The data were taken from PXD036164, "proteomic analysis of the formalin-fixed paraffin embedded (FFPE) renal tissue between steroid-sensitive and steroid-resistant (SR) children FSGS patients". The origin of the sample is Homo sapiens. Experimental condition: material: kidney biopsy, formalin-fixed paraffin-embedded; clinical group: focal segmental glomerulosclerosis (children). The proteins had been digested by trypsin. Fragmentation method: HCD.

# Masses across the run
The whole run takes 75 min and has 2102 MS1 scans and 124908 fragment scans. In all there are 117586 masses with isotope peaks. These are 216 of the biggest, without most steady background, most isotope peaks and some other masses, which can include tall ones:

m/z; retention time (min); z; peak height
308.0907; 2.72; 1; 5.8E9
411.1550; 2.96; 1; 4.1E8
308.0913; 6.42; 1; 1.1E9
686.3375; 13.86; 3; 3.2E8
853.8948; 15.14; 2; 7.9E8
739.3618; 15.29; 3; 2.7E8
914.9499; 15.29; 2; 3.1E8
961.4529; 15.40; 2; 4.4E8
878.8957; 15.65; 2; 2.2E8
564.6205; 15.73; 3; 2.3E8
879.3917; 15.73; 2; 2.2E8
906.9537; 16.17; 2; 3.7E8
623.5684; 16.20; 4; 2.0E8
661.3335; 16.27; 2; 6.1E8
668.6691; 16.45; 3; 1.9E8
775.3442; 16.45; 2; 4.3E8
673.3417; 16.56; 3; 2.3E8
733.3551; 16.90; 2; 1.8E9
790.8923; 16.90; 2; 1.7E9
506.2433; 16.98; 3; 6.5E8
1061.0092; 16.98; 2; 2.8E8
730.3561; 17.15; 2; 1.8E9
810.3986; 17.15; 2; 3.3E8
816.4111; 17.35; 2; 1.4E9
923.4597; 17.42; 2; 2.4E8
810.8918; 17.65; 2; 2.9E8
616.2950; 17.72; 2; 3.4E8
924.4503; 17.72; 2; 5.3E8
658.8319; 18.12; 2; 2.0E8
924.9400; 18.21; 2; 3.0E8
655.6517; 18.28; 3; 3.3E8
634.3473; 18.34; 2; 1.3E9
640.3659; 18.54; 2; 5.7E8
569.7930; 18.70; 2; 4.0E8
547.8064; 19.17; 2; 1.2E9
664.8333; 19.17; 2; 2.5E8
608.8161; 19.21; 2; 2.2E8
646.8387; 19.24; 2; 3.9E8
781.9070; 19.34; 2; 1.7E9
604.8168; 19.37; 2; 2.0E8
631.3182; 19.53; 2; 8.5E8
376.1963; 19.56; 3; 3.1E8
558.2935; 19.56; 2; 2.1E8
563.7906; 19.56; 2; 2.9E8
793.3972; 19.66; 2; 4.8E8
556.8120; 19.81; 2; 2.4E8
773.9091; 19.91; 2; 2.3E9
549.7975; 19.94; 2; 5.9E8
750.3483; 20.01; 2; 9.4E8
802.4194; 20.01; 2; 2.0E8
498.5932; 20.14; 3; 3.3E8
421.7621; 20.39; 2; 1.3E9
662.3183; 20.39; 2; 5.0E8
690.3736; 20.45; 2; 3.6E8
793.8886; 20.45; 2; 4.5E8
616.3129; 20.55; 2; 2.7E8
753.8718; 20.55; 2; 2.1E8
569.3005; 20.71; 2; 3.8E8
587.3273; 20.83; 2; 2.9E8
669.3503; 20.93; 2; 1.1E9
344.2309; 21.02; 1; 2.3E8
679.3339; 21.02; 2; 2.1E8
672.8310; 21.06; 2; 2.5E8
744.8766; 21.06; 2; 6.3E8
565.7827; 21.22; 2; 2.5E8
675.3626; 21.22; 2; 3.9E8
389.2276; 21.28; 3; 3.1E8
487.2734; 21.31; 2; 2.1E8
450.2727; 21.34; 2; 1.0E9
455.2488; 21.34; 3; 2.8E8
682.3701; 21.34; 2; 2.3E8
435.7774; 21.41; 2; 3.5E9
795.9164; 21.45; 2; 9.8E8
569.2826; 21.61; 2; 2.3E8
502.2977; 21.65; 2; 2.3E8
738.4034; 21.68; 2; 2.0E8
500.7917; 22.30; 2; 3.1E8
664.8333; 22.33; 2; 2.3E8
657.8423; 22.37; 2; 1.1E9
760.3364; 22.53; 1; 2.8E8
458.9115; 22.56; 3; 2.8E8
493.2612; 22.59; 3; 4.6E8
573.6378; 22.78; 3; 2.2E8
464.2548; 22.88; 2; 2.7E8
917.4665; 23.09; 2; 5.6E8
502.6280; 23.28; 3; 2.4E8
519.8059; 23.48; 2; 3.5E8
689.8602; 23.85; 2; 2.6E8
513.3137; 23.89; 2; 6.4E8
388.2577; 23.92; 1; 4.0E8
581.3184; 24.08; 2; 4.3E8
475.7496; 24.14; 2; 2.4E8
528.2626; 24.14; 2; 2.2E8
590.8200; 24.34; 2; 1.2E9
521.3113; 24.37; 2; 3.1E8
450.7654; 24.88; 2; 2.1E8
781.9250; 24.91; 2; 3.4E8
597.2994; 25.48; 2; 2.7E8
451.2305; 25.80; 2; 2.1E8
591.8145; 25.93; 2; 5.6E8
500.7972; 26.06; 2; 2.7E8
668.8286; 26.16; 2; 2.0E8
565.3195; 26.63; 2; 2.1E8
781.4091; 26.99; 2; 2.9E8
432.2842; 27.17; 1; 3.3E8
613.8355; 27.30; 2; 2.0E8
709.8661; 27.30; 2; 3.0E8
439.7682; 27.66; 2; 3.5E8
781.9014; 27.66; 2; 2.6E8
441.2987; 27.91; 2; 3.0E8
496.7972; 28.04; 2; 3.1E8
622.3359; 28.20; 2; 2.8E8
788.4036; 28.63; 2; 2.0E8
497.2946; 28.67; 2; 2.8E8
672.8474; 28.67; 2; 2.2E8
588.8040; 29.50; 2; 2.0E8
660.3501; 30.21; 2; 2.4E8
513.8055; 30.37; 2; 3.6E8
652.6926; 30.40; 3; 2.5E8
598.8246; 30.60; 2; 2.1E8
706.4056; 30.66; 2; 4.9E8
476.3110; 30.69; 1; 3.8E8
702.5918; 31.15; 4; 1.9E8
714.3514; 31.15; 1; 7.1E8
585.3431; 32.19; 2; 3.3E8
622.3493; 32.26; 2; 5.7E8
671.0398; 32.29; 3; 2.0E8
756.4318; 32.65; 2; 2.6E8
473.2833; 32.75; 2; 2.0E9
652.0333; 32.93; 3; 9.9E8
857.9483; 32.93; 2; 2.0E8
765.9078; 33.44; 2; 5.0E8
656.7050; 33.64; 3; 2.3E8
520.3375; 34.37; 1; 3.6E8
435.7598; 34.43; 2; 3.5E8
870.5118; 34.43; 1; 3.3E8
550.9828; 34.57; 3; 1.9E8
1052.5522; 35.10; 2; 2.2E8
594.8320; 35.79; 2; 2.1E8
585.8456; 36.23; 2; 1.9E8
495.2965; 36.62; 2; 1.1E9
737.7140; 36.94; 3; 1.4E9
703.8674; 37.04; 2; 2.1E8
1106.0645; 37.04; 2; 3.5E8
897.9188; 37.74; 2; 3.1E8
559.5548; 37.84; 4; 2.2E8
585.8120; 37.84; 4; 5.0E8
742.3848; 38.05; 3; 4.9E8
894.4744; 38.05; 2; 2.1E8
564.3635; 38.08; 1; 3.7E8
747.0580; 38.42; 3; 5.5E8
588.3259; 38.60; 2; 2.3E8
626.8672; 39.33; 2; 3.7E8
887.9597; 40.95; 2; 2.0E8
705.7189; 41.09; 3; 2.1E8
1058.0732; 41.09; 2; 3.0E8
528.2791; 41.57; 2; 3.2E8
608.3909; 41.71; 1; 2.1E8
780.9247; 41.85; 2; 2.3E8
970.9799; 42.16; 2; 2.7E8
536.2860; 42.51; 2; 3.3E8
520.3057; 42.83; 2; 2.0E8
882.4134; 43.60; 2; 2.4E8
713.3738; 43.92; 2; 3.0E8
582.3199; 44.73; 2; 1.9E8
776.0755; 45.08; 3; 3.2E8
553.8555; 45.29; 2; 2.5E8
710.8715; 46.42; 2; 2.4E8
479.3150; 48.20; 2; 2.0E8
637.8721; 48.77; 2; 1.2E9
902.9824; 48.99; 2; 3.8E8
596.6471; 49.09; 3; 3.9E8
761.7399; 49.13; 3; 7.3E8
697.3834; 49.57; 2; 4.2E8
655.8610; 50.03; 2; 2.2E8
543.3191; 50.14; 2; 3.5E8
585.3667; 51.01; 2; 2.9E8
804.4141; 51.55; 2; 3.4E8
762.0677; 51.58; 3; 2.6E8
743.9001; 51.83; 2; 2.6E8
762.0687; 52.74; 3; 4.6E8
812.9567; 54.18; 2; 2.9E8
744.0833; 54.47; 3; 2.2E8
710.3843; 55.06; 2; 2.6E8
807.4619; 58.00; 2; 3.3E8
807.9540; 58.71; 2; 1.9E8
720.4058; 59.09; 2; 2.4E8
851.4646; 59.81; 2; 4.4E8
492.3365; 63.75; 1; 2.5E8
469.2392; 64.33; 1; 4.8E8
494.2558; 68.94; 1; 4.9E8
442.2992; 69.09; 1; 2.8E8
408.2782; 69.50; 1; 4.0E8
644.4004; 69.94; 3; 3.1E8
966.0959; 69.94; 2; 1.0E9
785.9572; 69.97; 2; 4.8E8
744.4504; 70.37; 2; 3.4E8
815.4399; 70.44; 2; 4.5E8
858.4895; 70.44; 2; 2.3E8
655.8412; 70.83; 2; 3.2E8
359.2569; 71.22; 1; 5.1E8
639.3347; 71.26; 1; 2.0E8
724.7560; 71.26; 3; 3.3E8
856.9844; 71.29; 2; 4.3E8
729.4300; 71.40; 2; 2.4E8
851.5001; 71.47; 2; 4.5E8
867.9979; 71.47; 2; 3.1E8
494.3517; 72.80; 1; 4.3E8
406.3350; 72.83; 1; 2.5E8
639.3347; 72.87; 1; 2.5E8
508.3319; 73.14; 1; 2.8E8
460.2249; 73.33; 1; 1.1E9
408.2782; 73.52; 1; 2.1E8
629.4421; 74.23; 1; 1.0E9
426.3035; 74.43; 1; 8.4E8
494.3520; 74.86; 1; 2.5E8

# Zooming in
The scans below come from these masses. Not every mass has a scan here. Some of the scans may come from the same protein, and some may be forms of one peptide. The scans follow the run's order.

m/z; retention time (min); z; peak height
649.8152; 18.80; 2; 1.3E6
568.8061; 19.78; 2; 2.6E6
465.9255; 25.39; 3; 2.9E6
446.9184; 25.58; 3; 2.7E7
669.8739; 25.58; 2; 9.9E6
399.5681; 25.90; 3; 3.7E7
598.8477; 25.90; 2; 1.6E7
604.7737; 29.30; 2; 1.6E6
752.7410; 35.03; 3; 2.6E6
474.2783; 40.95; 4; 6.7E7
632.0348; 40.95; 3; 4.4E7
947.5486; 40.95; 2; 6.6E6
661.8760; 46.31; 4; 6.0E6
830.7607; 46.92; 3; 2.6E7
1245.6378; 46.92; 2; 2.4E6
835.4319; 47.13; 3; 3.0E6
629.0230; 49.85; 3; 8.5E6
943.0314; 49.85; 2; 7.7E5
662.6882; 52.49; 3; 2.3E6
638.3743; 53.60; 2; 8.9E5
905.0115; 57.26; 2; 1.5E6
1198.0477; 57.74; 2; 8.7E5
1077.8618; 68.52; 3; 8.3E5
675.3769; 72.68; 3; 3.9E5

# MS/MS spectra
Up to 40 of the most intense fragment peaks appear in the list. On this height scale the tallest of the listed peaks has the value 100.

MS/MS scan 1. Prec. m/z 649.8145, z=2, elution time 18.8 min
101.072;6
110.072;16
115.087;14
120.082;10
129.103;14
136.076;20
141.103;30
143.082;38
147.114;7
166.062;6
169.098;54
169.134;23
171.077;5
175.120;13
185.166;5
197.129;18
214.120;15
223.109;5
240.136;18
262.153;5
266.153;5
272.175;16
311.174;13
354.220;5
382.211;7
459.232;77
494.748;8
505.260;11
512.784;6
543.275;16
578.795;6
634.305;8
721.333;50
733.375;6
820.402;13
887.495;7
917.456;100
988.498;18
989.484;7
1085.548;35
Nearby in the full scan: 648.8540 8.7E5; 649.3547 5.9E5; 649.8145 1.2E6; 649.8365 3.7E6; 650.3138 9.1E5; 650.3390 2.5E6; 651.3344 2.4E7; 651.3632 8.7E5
Fragment matches:
129.103  y1-H2O
136.076  immonium Y
147.114  y1
223.109  a2
733.375  y6
Assignment: YSTDVSVDE[Carbamidomethyl]VK
Confidence: 0.15
Other contenders: YSTDVSVD[Carbamidomethyl]EVK (0.10); [Carbamidomethyl]-YSTDVSVDEVK (0.10)
Localization is not certain.
Protein: Glutamate dehydrogenase 1, mitochondrial (GLUD1, P00367) (or a close relative), if the peptide is right

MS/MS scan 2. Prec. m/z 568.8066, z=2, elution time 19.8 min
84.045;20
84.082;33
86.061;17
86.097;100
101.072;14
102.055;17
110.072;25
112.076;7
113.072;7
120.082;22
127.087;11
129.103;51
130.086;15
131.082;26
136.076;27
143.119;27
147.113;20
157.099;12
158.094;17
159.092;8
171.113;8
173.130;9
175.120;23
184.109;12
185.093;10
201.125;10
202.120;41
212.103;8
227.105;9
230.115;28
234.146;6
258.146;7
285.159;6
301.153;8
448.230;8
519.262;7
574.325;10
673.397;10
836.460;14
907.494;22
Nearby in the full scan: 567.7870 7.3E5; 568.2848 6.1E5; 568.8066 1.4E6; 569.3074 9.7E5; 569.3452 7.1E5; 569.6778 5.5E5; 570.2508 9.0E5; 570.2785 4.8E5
Fragment matches:
84.045  immonium E-H2O
84.082  immonium K-NH3
86.097  immonium L/I
102.055  immonium E
129.103  y1-H2O
130.086  y1-NH3
131.082  a1
136.076  immonium Y
147.113  y1
202.120  a2
212.103  b2-H2O
230.115  b2
258.146  y2-H2O
285.159  int VNA
301.153  b3
574.325  y5
673.397  y6
836.460  y7
907.494  y8
Assignment: [Carbamidomethyl]-TAAYVNAIEK
Confidence: 0.55
Other contenders: none found
Protein: Glutamate dehydrogenase 1, mitochondrial (GLUD1, P00367) (or a close relative), if the peptide is right

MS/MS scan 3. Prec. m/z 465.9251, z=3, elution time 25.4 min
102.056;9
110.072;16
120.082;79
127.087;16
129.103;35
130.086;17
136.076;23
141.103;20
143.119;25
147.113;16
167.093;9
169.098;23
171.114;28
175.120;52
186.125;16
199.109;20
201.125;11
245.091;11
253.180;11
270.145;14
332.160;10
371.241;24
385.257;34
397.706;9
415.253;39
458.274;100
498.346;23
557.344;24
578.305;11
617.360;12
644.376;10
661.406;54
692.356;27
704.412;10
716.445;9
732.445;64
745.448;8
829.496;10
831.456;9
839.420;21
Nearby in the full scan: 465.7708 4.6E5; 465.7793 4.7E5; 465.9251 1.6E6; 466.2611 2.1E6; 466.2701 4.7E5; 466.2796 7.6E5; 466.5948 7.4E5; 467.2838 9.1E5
Fragment matches:
110.072  immonium H
120.082  immonium F
175.120  y1
186.125  y3 2+
371.241  y3
458.274  y4
557.344  y5
578.305  b5
692.356  b6
704.412  y6
839.420  b7
Assignment: NVH[Carbamidomethyl]GINFVSPVR
Confidence: 0.45
Other contenders: [Carbamidomethyl]-NVHGINFVSPVR (0.20)
Localization is not certain.
Protein: Dipeptidyl peptidase 1 (CTSC, P53634), if the peptide is right

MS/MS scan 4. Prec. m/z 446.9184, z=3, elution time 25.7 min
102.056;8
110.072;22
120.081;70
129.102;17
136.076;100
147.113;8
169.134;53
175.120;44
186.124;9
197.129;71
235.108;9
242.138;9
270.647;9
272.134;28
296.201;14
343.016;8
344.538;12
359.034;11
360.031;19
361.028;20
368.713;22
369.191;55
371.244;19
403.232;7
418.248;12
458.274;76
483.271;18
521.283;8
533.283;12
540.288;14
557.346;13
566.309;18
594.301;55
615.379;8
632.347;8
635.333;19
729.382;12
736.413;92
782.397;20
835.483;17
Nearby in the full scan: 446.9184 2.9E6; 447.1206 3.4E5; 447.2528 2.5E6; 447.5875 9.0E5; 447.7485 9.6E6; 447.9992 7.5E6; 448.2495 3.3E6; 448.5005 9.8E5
Fragment matches:
110.072  immonium H
120.081  immonium F
175.120  y1
186.124  y3 2+
371.244  y3
458.274  y4
521.283  b5
533.283  b10 2+
557.346  y5
635.333  b6
782.397  b7
Assignment: NVHGINFVSPVR
Confidence: 0.99
Other contenders: none found
Protein: Dipeptidyl peptidase 1 (CTSC, P53634)
Probably mixed in: RDPPQYPVVPVHLDR, 4+, precursor 447.75. Ions: b3 369.191, y3 403.232, y4 540.288, b5 594.301, y6 736.413, y7 835.483

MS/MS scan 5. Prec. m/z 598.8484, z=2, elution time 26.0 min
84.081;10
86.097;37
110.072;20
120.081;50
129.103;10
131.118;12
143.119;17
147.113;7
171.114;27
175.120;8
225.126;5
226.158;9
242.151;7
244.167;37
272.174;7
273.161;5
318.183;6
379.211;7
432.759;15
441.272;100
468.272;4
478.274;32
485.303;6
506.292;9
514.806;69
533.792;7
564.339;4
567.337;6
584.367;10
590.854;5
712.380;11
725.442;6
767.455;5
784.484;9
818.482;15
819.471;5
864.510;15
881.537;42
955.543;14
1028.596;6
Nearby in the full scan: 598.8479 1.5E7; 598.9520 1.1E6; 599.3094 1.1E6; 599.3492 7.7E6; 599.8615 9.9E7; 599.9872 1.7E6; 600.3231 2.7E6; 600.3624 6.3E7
Fragment matches:
84.081  immonium K-NH3
86.097  immonium L/I
110.072  immonium H
120.081  immonium F
129.103  y1-H2O
147.113  y1
225.126  b2-NH3
226.158  y2-H2O
242.151  b2
244.167  y2
318.183  int LGF
379.211  b3
478.274  y9 2+
533.792  y10-NH3 2+
818.482  y8
955.543  y9
Assignment: LQHGSILGFPK
Confidence: 0.90
Other contenders: none found
Protein: Glutamate dehydrogenase 1, mitochondrial (GLUD1, P00367) (or a close relative)

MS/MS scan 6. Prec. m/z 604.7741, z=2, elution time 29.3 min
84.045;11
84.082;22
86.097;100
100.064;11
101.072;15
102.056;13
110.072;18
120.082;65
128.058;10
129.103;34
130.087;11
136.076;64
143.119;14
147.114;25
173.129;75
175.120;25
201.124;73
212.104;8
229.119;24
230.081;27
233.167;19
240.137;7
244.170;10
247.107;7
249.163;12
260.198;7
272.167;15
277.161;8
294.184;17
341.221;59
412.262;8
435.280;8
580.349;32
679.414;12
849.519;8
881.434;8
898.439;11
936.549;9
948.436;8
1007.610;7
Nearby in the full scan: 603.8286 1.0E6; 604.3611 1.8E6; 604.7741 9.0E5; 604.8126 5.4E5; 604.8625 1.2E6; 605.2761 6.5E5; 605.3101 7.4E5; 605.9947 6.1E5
Fragment matches: no assignments
Assignment: none found

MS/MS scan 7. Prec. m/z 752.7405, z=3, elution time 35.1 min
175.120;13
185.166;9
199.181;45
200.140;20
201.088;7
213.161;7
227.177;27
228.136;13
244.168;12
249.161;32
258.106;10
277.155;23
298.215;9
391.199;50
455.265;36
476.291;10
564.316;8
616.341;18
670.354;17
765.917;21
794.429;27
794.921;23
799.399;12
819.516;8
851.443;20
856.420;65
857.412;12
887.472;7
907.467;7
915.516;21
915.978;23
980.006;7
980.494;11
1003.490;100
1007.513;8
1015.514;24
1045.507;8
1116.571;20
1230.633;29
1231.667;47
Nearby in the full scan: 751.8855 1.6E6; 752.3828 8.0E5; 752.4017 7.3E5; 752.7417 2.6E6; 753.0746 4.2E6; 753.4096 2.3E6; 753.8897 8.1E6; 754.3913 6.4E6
Fragment matches:
175.120  y1
199.181  a2
227.177  b2
298.215  b3
564.316  y4
616.341  y10 2+
765.917  y13 2+
794.429  y14 2+
819.516  y6
851.443  y15 2+
907.467  b10-NH3
980.006  y18 2+
1007.513  b11-H2O
1015.514  y19 2+
1231.667  y10
Assignment: IIAEGANGPTTPEADK[Methyl]IFLER
Confidence: 0.35
Other contenders: none found
Protein: Glutamate dehydrogenase 1, mitochondrial (GLUD1, P00367) (or a close relative), if the peptide is right

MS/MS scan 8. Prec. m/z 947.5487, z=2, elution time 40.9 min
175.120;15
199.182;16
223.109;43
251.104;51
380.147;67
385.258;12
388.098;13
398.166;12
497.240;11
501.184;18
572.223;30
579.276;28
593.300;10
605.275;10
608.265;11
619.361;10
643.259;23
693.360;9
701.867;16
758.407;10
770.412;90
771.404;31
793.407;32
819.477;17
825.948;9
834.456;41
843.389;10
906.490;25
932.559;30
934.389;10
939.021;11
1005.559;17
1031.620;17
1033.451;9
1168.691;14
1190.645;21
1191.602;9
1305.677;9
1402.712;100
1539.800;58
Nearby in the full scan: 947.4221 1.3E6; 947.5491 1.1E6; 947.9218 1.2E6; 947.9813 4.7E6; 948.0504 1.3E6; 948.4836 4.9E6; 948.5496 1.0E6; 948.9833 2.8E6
Fragment matches:
175.120  y1
199.182  a2
385.258  y3
608.265  int PC[Carbamidomethyl]NHV
619.361  y5
770.412  y13 2+
819.477  y7
825.948  y14-NH3 2+
834.456  y14 2+
932.559  y8
939.021  precursor-NH3 2+
1031.620  y9
1168.691  y10
1539.800  y13
Assignment: IIKPC[Carbamidomethyl]NHVLSLSFPIR
Confidence: 0.99
Other contenders: none found
Protein: Glutamate dehydrogenase 1, mitochondrial (GLUD1, P00367) (or a close relative)

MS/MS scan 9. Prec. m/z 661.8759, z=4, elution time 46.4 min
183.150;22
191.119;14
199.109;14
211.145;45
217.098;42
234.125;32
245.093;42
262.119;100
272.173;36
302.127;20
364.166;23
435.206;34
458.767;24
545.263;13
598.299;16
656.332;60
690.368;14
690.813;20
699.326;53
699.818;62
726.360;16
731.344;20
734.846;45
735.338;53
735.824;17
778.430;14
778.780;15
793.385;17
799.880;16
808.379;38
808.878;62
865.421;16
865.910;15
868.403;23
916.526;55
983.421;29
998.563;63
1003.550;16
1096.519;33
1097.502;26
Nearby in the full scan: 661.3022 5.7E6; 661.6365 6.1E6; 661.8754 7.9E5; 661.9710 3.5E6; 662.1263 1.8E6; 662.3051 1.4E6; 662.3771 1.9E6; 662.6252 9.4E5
Fragment matches:
199.109  b2
272.173  y2
656.332  y6
778.430  y22 3+
793.385  y7
Assignment: TPLSALGLKPHNPADILLHPTGEPR
Confidence: 0.60
Other contenders: none found
Protein: Tensin-1 (TNS1, Q9HBL0), if the peptide is right

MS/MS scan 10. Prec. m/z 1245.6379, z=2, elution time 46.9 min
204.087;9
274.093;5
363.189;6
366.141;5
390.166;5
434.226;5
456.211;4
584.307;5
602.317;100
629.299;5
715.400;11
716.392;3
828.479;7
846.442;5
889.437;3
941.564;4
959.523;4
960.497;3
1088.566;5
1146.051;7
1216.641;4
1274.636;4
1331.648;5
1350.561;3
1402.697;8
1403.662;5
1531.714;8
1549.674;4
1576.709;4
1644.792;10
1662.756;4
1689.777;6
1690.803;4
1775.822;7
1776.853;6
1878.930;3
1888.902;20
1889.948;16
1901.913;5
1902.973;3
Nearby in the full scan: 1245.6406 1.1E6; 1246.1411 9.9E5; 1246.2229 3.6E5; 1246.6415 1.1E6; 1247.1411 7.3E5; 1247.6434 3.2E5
Fragment matches:
363.189  y3
390.166  int PYE
434.226  y4
456.211  int PAASE
584.307  y6-H2O
602.317  y6
629.299  b6-NH3
715.400  y7
828.479  y8
846.442  b8
941.564  y9
959.523  b9
1088.566  b10
1146.051  y21 2+
1216.641  y11
1274.636  b12
1331.648  y12
1402.697  y13
1531.714  y14
1549.674  b14
1644.792  y15
1662.756  b15
1775.822  b16
1888.902  b17
Assignment: AKPYEGSILEADC[Carbamidomethyl]DILIPAASEK
Confidence: 0.99
Other contenders: none found
Protein: Glutamate dehydrogenase 1, mitochondrial (GLUD1, P00367)

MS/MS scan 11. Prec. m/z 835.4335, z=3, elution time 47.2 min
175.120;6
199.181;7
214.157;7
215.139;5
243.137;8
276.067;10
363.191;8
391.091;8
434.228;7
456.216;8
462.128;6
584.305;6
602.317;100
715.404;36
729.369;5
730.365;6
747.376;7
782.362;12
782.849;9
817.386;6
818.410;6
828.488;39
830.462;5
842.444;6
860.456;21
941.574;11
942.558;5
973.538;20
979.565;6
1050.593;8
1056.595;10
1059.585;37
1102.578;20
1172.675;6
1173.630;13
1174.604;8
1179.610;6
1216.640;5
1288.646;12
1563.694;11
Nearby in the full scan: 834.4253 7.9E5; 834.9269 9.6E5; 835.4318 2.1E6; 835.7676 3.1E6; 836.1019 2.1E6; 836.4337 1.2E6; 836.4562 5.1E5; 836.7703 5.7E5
Relative to scan 10, this peptide measures about 14.02 Da heavier. Recurring here: that scan's y3, y4, y6, y7, y8, y9 and y11. Moved by the same mass: that scan's b8 to 860.456, b9 to 973.538, b10 to 1102.578, b12 to 1288.646, b14 to 1563.694.
Fragment matches:
214.157  b2
215.139  int LE-CO
243.137  int LE
276.067  int DC[Carbamidomethyl]
363.191  y3
434.228  y4
462.128  int ADC[Carbamidomethyl]D
584.305  y6-H2O
602.317  y6
715.404  y7
729.369  b7-H2O
747.376  b7
782.362  b14 2+
828.488  y8
842.444  b8-H2O
860.456  b8
941.574  y9
973.538  b9
1056.595  y10
1102.578  b10
1173.630  b11
1179.610  b22 2+
1216.640  y11
1288.646  b12
1563.694  b14
Assignment: AK[Methyl]PYEGSILEADC[Carbamidomethyl]DILIPAASEK
Confidence: 0.85
Other contenders: none found
Protein: Glutamate dehydrogenase 1, mitochondrial (GLUD1, P00367)

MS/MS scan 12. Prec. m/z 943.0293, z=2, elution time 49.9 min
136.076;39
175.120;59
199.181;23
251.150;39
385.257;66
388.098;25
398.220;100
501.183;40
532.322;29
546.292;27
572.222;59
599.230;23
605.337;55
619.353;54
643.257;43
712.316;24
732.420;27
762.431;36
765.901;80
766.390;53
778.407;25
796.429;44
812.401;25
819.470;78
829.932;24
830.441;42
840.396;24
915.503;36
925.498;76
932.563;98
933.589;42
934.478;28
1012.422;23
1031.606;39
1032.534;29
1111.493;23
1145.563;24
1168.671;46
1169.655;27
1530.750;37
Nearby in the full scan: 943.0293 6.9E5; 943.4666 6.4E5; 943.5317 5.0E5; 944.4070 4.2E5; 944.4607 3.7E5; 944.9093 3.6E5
Against scan 8, the neutral mass is about 9.04 Da lighter. Recurring here: scan 8's y1, y3, y5, y7, y8, y9 and y10. Moved by the same mass, divided by the ion's charge: scan 8's y13 to 1530.750, y13 2+ to 765.901, y14 2+ to 829.932.
Fragment matches:
175.120  y1
199.181  a2
385.257  y3
532.322  y4
619.353  y5
765.901  y13 2+
819.470  y7
829.932  y14 2+
830.441  y14 2+ iso1
932.563  y8
1031.606  y9
1168.671  y10
1530.750  y13
Assignment: IIKPC[Trioxidation]NHVLSLSFPIR
Confidence: 0.85
Other contenders: none found
Protein: Glutamate dehydrogenase 1, mitochondrial (GLUD1, P00367) (or a close relative)

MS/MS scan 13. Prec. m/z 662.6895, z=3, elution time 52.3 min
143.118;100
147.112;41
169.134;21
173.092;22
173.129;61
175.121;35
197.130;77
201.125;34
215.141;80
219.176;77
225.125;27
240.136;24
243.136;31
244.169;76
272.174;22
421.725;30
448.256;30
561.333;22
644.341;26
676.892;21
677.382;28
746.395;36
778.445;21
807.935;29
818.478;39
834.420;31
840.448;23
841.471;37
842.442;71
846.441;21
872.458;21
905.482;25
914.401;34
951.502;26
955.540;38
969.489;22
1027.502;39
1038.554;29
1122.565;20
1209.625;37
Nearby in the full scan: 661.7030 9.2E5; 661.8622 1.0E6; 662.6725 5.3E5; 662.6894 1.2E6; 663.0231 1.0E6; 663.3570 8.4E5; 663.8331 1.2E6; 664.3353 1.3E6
Relative to scan 5, the neutral mass is about 789.36 Da heavier. Shared peaks include that scan's y1, y2, y8 and y9.
Fragment matches:
147.112  y1
215.141  a2
225.125  b2-H2O
243.136  b2
244.169  y2
448.256  y4
561.333  y5
676.892  y12 2+
807.935  y14 2+
818.478  y8
872.458  y15 2+
955.540  y9
Assignment: ELEDFK[Formyl]LQHGSILGFPK
Confidence: 0.85
Other contenders: none found
Protein: Glutamate dehydrogenase 1, mitochondrial (GLUD1, P00367) (or a close relative)

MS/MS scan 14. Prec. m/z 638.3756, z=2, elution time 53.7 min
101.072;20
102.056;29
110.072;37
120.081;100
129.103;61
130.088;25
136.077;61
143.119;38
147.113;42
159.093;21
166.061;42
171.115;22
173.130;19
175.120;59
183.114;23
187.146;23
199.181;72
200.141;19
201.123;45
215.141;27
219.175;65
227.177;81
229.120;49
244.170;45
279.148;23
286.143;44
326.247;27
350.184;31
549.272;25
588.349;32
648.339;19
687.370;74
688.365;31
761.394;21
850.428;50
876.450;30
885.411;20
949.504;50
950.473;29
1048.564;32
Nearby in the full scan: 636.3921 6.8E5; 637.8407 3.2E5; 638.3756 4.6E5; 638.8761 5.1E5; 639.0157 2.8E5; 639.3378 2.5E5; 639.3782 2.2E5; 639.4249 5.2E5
Fragment matches:
101.072  immonium Q
136.077  immonium Y
159.093  immonium W
175.120  y1
199.181  a2
227.177  b2
326.247  b3
687.370  y5
850.428  y6
949.504  y7
1048.564  y8
Assignment: LLVVYPWTQR at M+1
Confidence: 0.85
Other contenders: none found
Protein: Hemoglobin subunit beta (HBB, P68871) (or a close relative)

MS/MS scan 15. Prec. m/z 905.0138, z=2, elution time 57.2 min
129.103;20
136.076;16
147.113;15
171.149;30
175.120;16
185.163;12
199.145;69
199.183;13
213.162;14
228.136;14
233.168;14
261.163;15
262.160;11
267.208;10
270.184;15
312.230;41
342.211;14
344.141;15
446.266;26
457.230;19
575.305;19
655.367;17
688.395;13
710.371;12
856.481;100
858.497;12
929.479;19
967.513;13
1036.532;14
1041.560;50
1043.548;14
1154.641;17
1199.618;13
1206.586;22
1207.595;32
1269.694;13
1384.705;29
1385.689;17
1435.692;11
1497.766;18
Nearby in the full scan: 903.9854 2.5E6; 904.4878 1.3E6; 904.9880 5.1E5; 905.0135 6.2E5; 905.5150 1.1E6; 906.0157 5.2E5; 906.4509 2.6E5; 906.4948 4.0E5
Fragment matches:
129.103  y1-H2O
147.113  y1
171.149  a2
199.145  b2
213.162  int VI
312.230  b3
446.266  y4
457.230  int ILDD
575.305  y5
655.367  b6
688.395  y6
856.481  y8
967.513  y9-NH3
1041.560  y10
1154.641  y11
1269.694  y12
1384.705  y13
1497.766  y14
Assignment: VVILDDLGQPALEGIEK
Confidence: 0.99
Other contenders: none found
Protein: FRAS1-related extracellular matrix protein 2 (FREM2, Q5SZK8)

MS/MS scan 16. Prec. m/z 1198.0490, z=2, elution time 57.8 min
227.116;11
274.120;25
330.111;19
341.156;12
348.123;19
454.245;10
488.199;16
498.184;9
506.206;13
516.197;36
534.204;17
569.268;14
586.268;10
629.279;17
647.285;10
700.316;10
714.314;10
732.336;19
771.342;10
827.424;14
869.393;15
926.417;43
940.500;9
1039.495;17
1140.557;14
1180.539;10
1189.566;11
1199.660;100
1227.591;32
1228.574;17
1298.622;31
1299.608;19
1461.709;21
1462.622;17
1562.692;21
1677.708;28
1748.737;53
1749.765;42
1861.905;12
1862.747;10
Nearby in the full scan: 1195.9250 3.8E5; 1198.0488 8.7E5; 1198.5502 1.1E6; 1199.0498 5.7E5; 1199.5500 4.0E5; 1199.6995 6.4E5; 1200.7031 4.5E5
Fragment matches:
227.116  y2
274.120  int SW
330.111  b3-H2O
341.156  y3
348.123  b3
454.245  y4
506.206  a4
516.197  b4-H2O
534.204  b4
569.268  y5
629.279  b5-H2O
647.285  b5
700.316  b6-H2O
714.314  y6-H2O
732.336  y6
869.393  y7
926.417  y8
1039.495  y9
1140.557  y10
1227.591  y11
1298.622  y12
1461.709  y13
1861.905  y17
Assignment: EMSWIADTYASTIGHYDINAH
Confidence: 0.99
Other contenders: none found
Protein: Glutamate dehydrogenase 1, mitochondrial (GLUD1, P00367) (or a close relative)

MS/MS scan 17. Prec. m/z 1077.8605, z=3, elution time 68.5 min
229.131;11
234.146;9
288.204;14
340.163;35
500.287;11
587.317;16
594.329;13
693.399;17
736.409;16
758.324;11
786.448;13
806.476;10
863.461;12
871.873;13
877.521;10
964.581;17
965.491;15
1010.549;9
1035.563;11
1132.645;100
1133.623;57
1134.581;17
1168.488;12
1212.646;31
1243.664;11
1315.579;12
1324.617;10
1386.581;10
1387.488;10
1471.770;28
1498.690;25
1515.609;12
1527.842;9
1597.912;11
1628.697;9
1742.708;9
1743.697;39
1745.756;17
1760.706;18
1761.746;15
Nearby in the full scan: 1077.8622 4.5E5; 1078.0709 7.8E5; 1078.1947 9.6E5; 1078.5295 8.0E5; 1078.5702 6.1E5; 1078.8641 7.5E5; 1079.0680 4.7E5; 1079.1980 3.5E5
Fragment matches:
234.146  y2
340.163  int PNQ
594.329  y5
693.399  y6
736.409  y14 2+
758.324  b14-NH3 2+
806.476  y7
871.873  b16-H2O 2+
877.521  y8
1132.645  y11
1168.488  b11-NH3
1243.664  y12-NH3
1386.581  b13-NH3
1515.609  b14-NH3
1628.697  b15-NH3
Assignment: QGSTTDNAC[Carbamidomethyl]HLFAELDPNQPASAIVNFVSK
Confidence: 0.90
Other contenders: none found
Protein: Tensin-1 (TNS1, Q9HBL0)

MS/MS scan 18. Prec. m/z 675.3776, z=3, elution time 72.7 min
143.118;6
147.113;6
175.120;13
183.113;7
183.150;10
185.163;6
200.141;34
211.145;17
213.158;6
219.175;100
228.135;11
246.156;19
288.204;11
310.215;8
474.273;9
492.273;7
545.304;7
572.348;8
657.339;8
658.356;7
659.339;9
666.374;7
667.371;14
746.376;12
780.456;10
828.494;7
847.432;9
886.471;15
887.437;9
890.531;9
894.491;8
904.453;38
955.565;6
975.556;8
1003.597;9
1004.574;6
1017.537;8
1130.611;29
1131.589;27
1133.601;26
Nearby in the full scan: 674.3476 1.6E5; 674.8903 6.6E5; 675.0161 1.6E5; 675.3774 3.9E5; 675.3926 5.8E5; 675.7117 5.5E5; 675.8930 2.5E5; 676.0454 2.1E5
Fragment matches:
175.120  y1
200.141  a2
228.135  b2
246.156  y2
310.215  int PLV
474.273  y4
545.304  y5
659.339  y6
667.371  int PLVVEE
746.376  y7
847.432  y8
887.437  y9-NH3
894.491  b8
904.453  y9
1017.537  y10
1130.611  y11
Assignment: NLPLVVEELLGTSNALDAR
Confidence: 0.99
Other contenders: none found
Protein: FRAS1-related extracellular matrix protein 2 (FREM2, Q5SZK8)

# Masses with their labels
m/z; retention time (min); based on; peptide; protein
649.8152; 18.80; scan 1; YSTDVSVDE[Carbamidomethyl]VK (only a guess); GLUD1 (or a close relative), if the peptide is right
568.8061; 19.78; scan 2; [Carbamidomethyl]-TAAYVNAIEK (uncertain); GLUD1 (or a close relative), if the peptide is right
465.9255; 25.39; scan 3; NVH[Carbamidomethyl]GINFVSPVR (only a guess); CTSC, if the peptide is right
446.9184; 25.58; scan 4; NVHGINFVSPVR; CTSC
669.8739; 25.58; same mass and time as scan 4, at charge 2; NVHGINFVSPVR; CTSC
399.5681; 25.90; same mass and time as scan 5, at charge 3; LQHGSILGFPK; GLUD1 (or a close relative)
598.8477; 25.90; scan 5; LQHGSILGFPK; GLUD1 (or a close relative)
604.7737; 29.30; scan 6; unlabelled; -
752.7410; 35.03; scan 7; IIAEGANGPTTPEADK[Methyl]IFLER (only a guess); GLUD1 (or a close relative), if the peptide is right
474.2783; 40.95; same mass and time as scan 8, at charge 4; IIKPC[Carbamidomethyl]NHVLSLSFPIR; GLUD1 (or a close relative)
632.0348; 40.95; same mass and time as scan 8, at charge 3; IIKPC[Carbamidomethyl]NHVLSLSFPIR; GLUD1 (or a close relative)
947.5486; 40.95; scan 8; IIKPC[Carbamidomethyl]NHVLSLSFPIR; GLUD1 (or a close relative)
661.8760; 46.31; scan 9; TPLSALGLKPHNPADILLHPTGEPR (uncertain); TNS1, if the peptide is right
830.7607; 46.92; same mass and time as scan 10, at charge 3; AKPYEGSILEADC[Carbamidomethyl]DILIPAASEK; GLUD1
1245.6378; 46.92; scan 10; AKPYEGSILEADC[Carbamidomethyl]DILIPAASEK; GLUD1
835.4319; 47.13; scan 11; AK[Methyl]PYEGSILEADC[Carbamidomethyl]DILIPAASEK; GLUD1
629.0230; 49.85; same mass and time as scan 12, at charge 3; IIKPC[Trioxidation]NHVLSLSFPIR; GLUD1 (or a close relative)
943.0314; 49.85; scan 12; IIKPC[Trioxidation]NHVLSLSFPIR; GLUD1 (or a close relative)
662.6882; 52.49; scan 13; ELEDFK[Formyl]LQHGSILGFPK; GLUD1 (or a close relative)
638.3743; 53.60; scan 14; LLVVYPWTQR at M+1; HBB (or a close relative)
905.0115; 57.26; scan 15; VVILDDLGQPALEGIEK; FREM2
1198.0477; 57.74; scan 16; EMSWIADTYASTIGHYDINAH; GLUD1 (or a close relative)
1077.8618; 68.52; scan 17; QGSTTDNAC[Carbamidomethyl]HLFAELDPNQPASAIVNFVSK; TNS1
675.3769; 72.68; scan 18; NLPLVVEELLGTSNALDAR; FREM2

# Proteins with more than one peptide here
- Scans 5, 8, 10, 11, 12, 13 and 16: 5 peptides of Glutamate dehydrogenase 1, mitochondrial (GLUD1, P00367). These scans cover residues 108-123, 232-252 and 347-386 of its 558 residues. 4 of the peptides could also come from a close relative. Scans 1, 2 and 7 may belong here too.
- Scans 15 and 18: 2 peptides of FRAS1-related extracellular matrix protein 2 (FREM2, Q5SZK8). These scans cover residues 185-203 and 2081-2097 of its 3169 residues.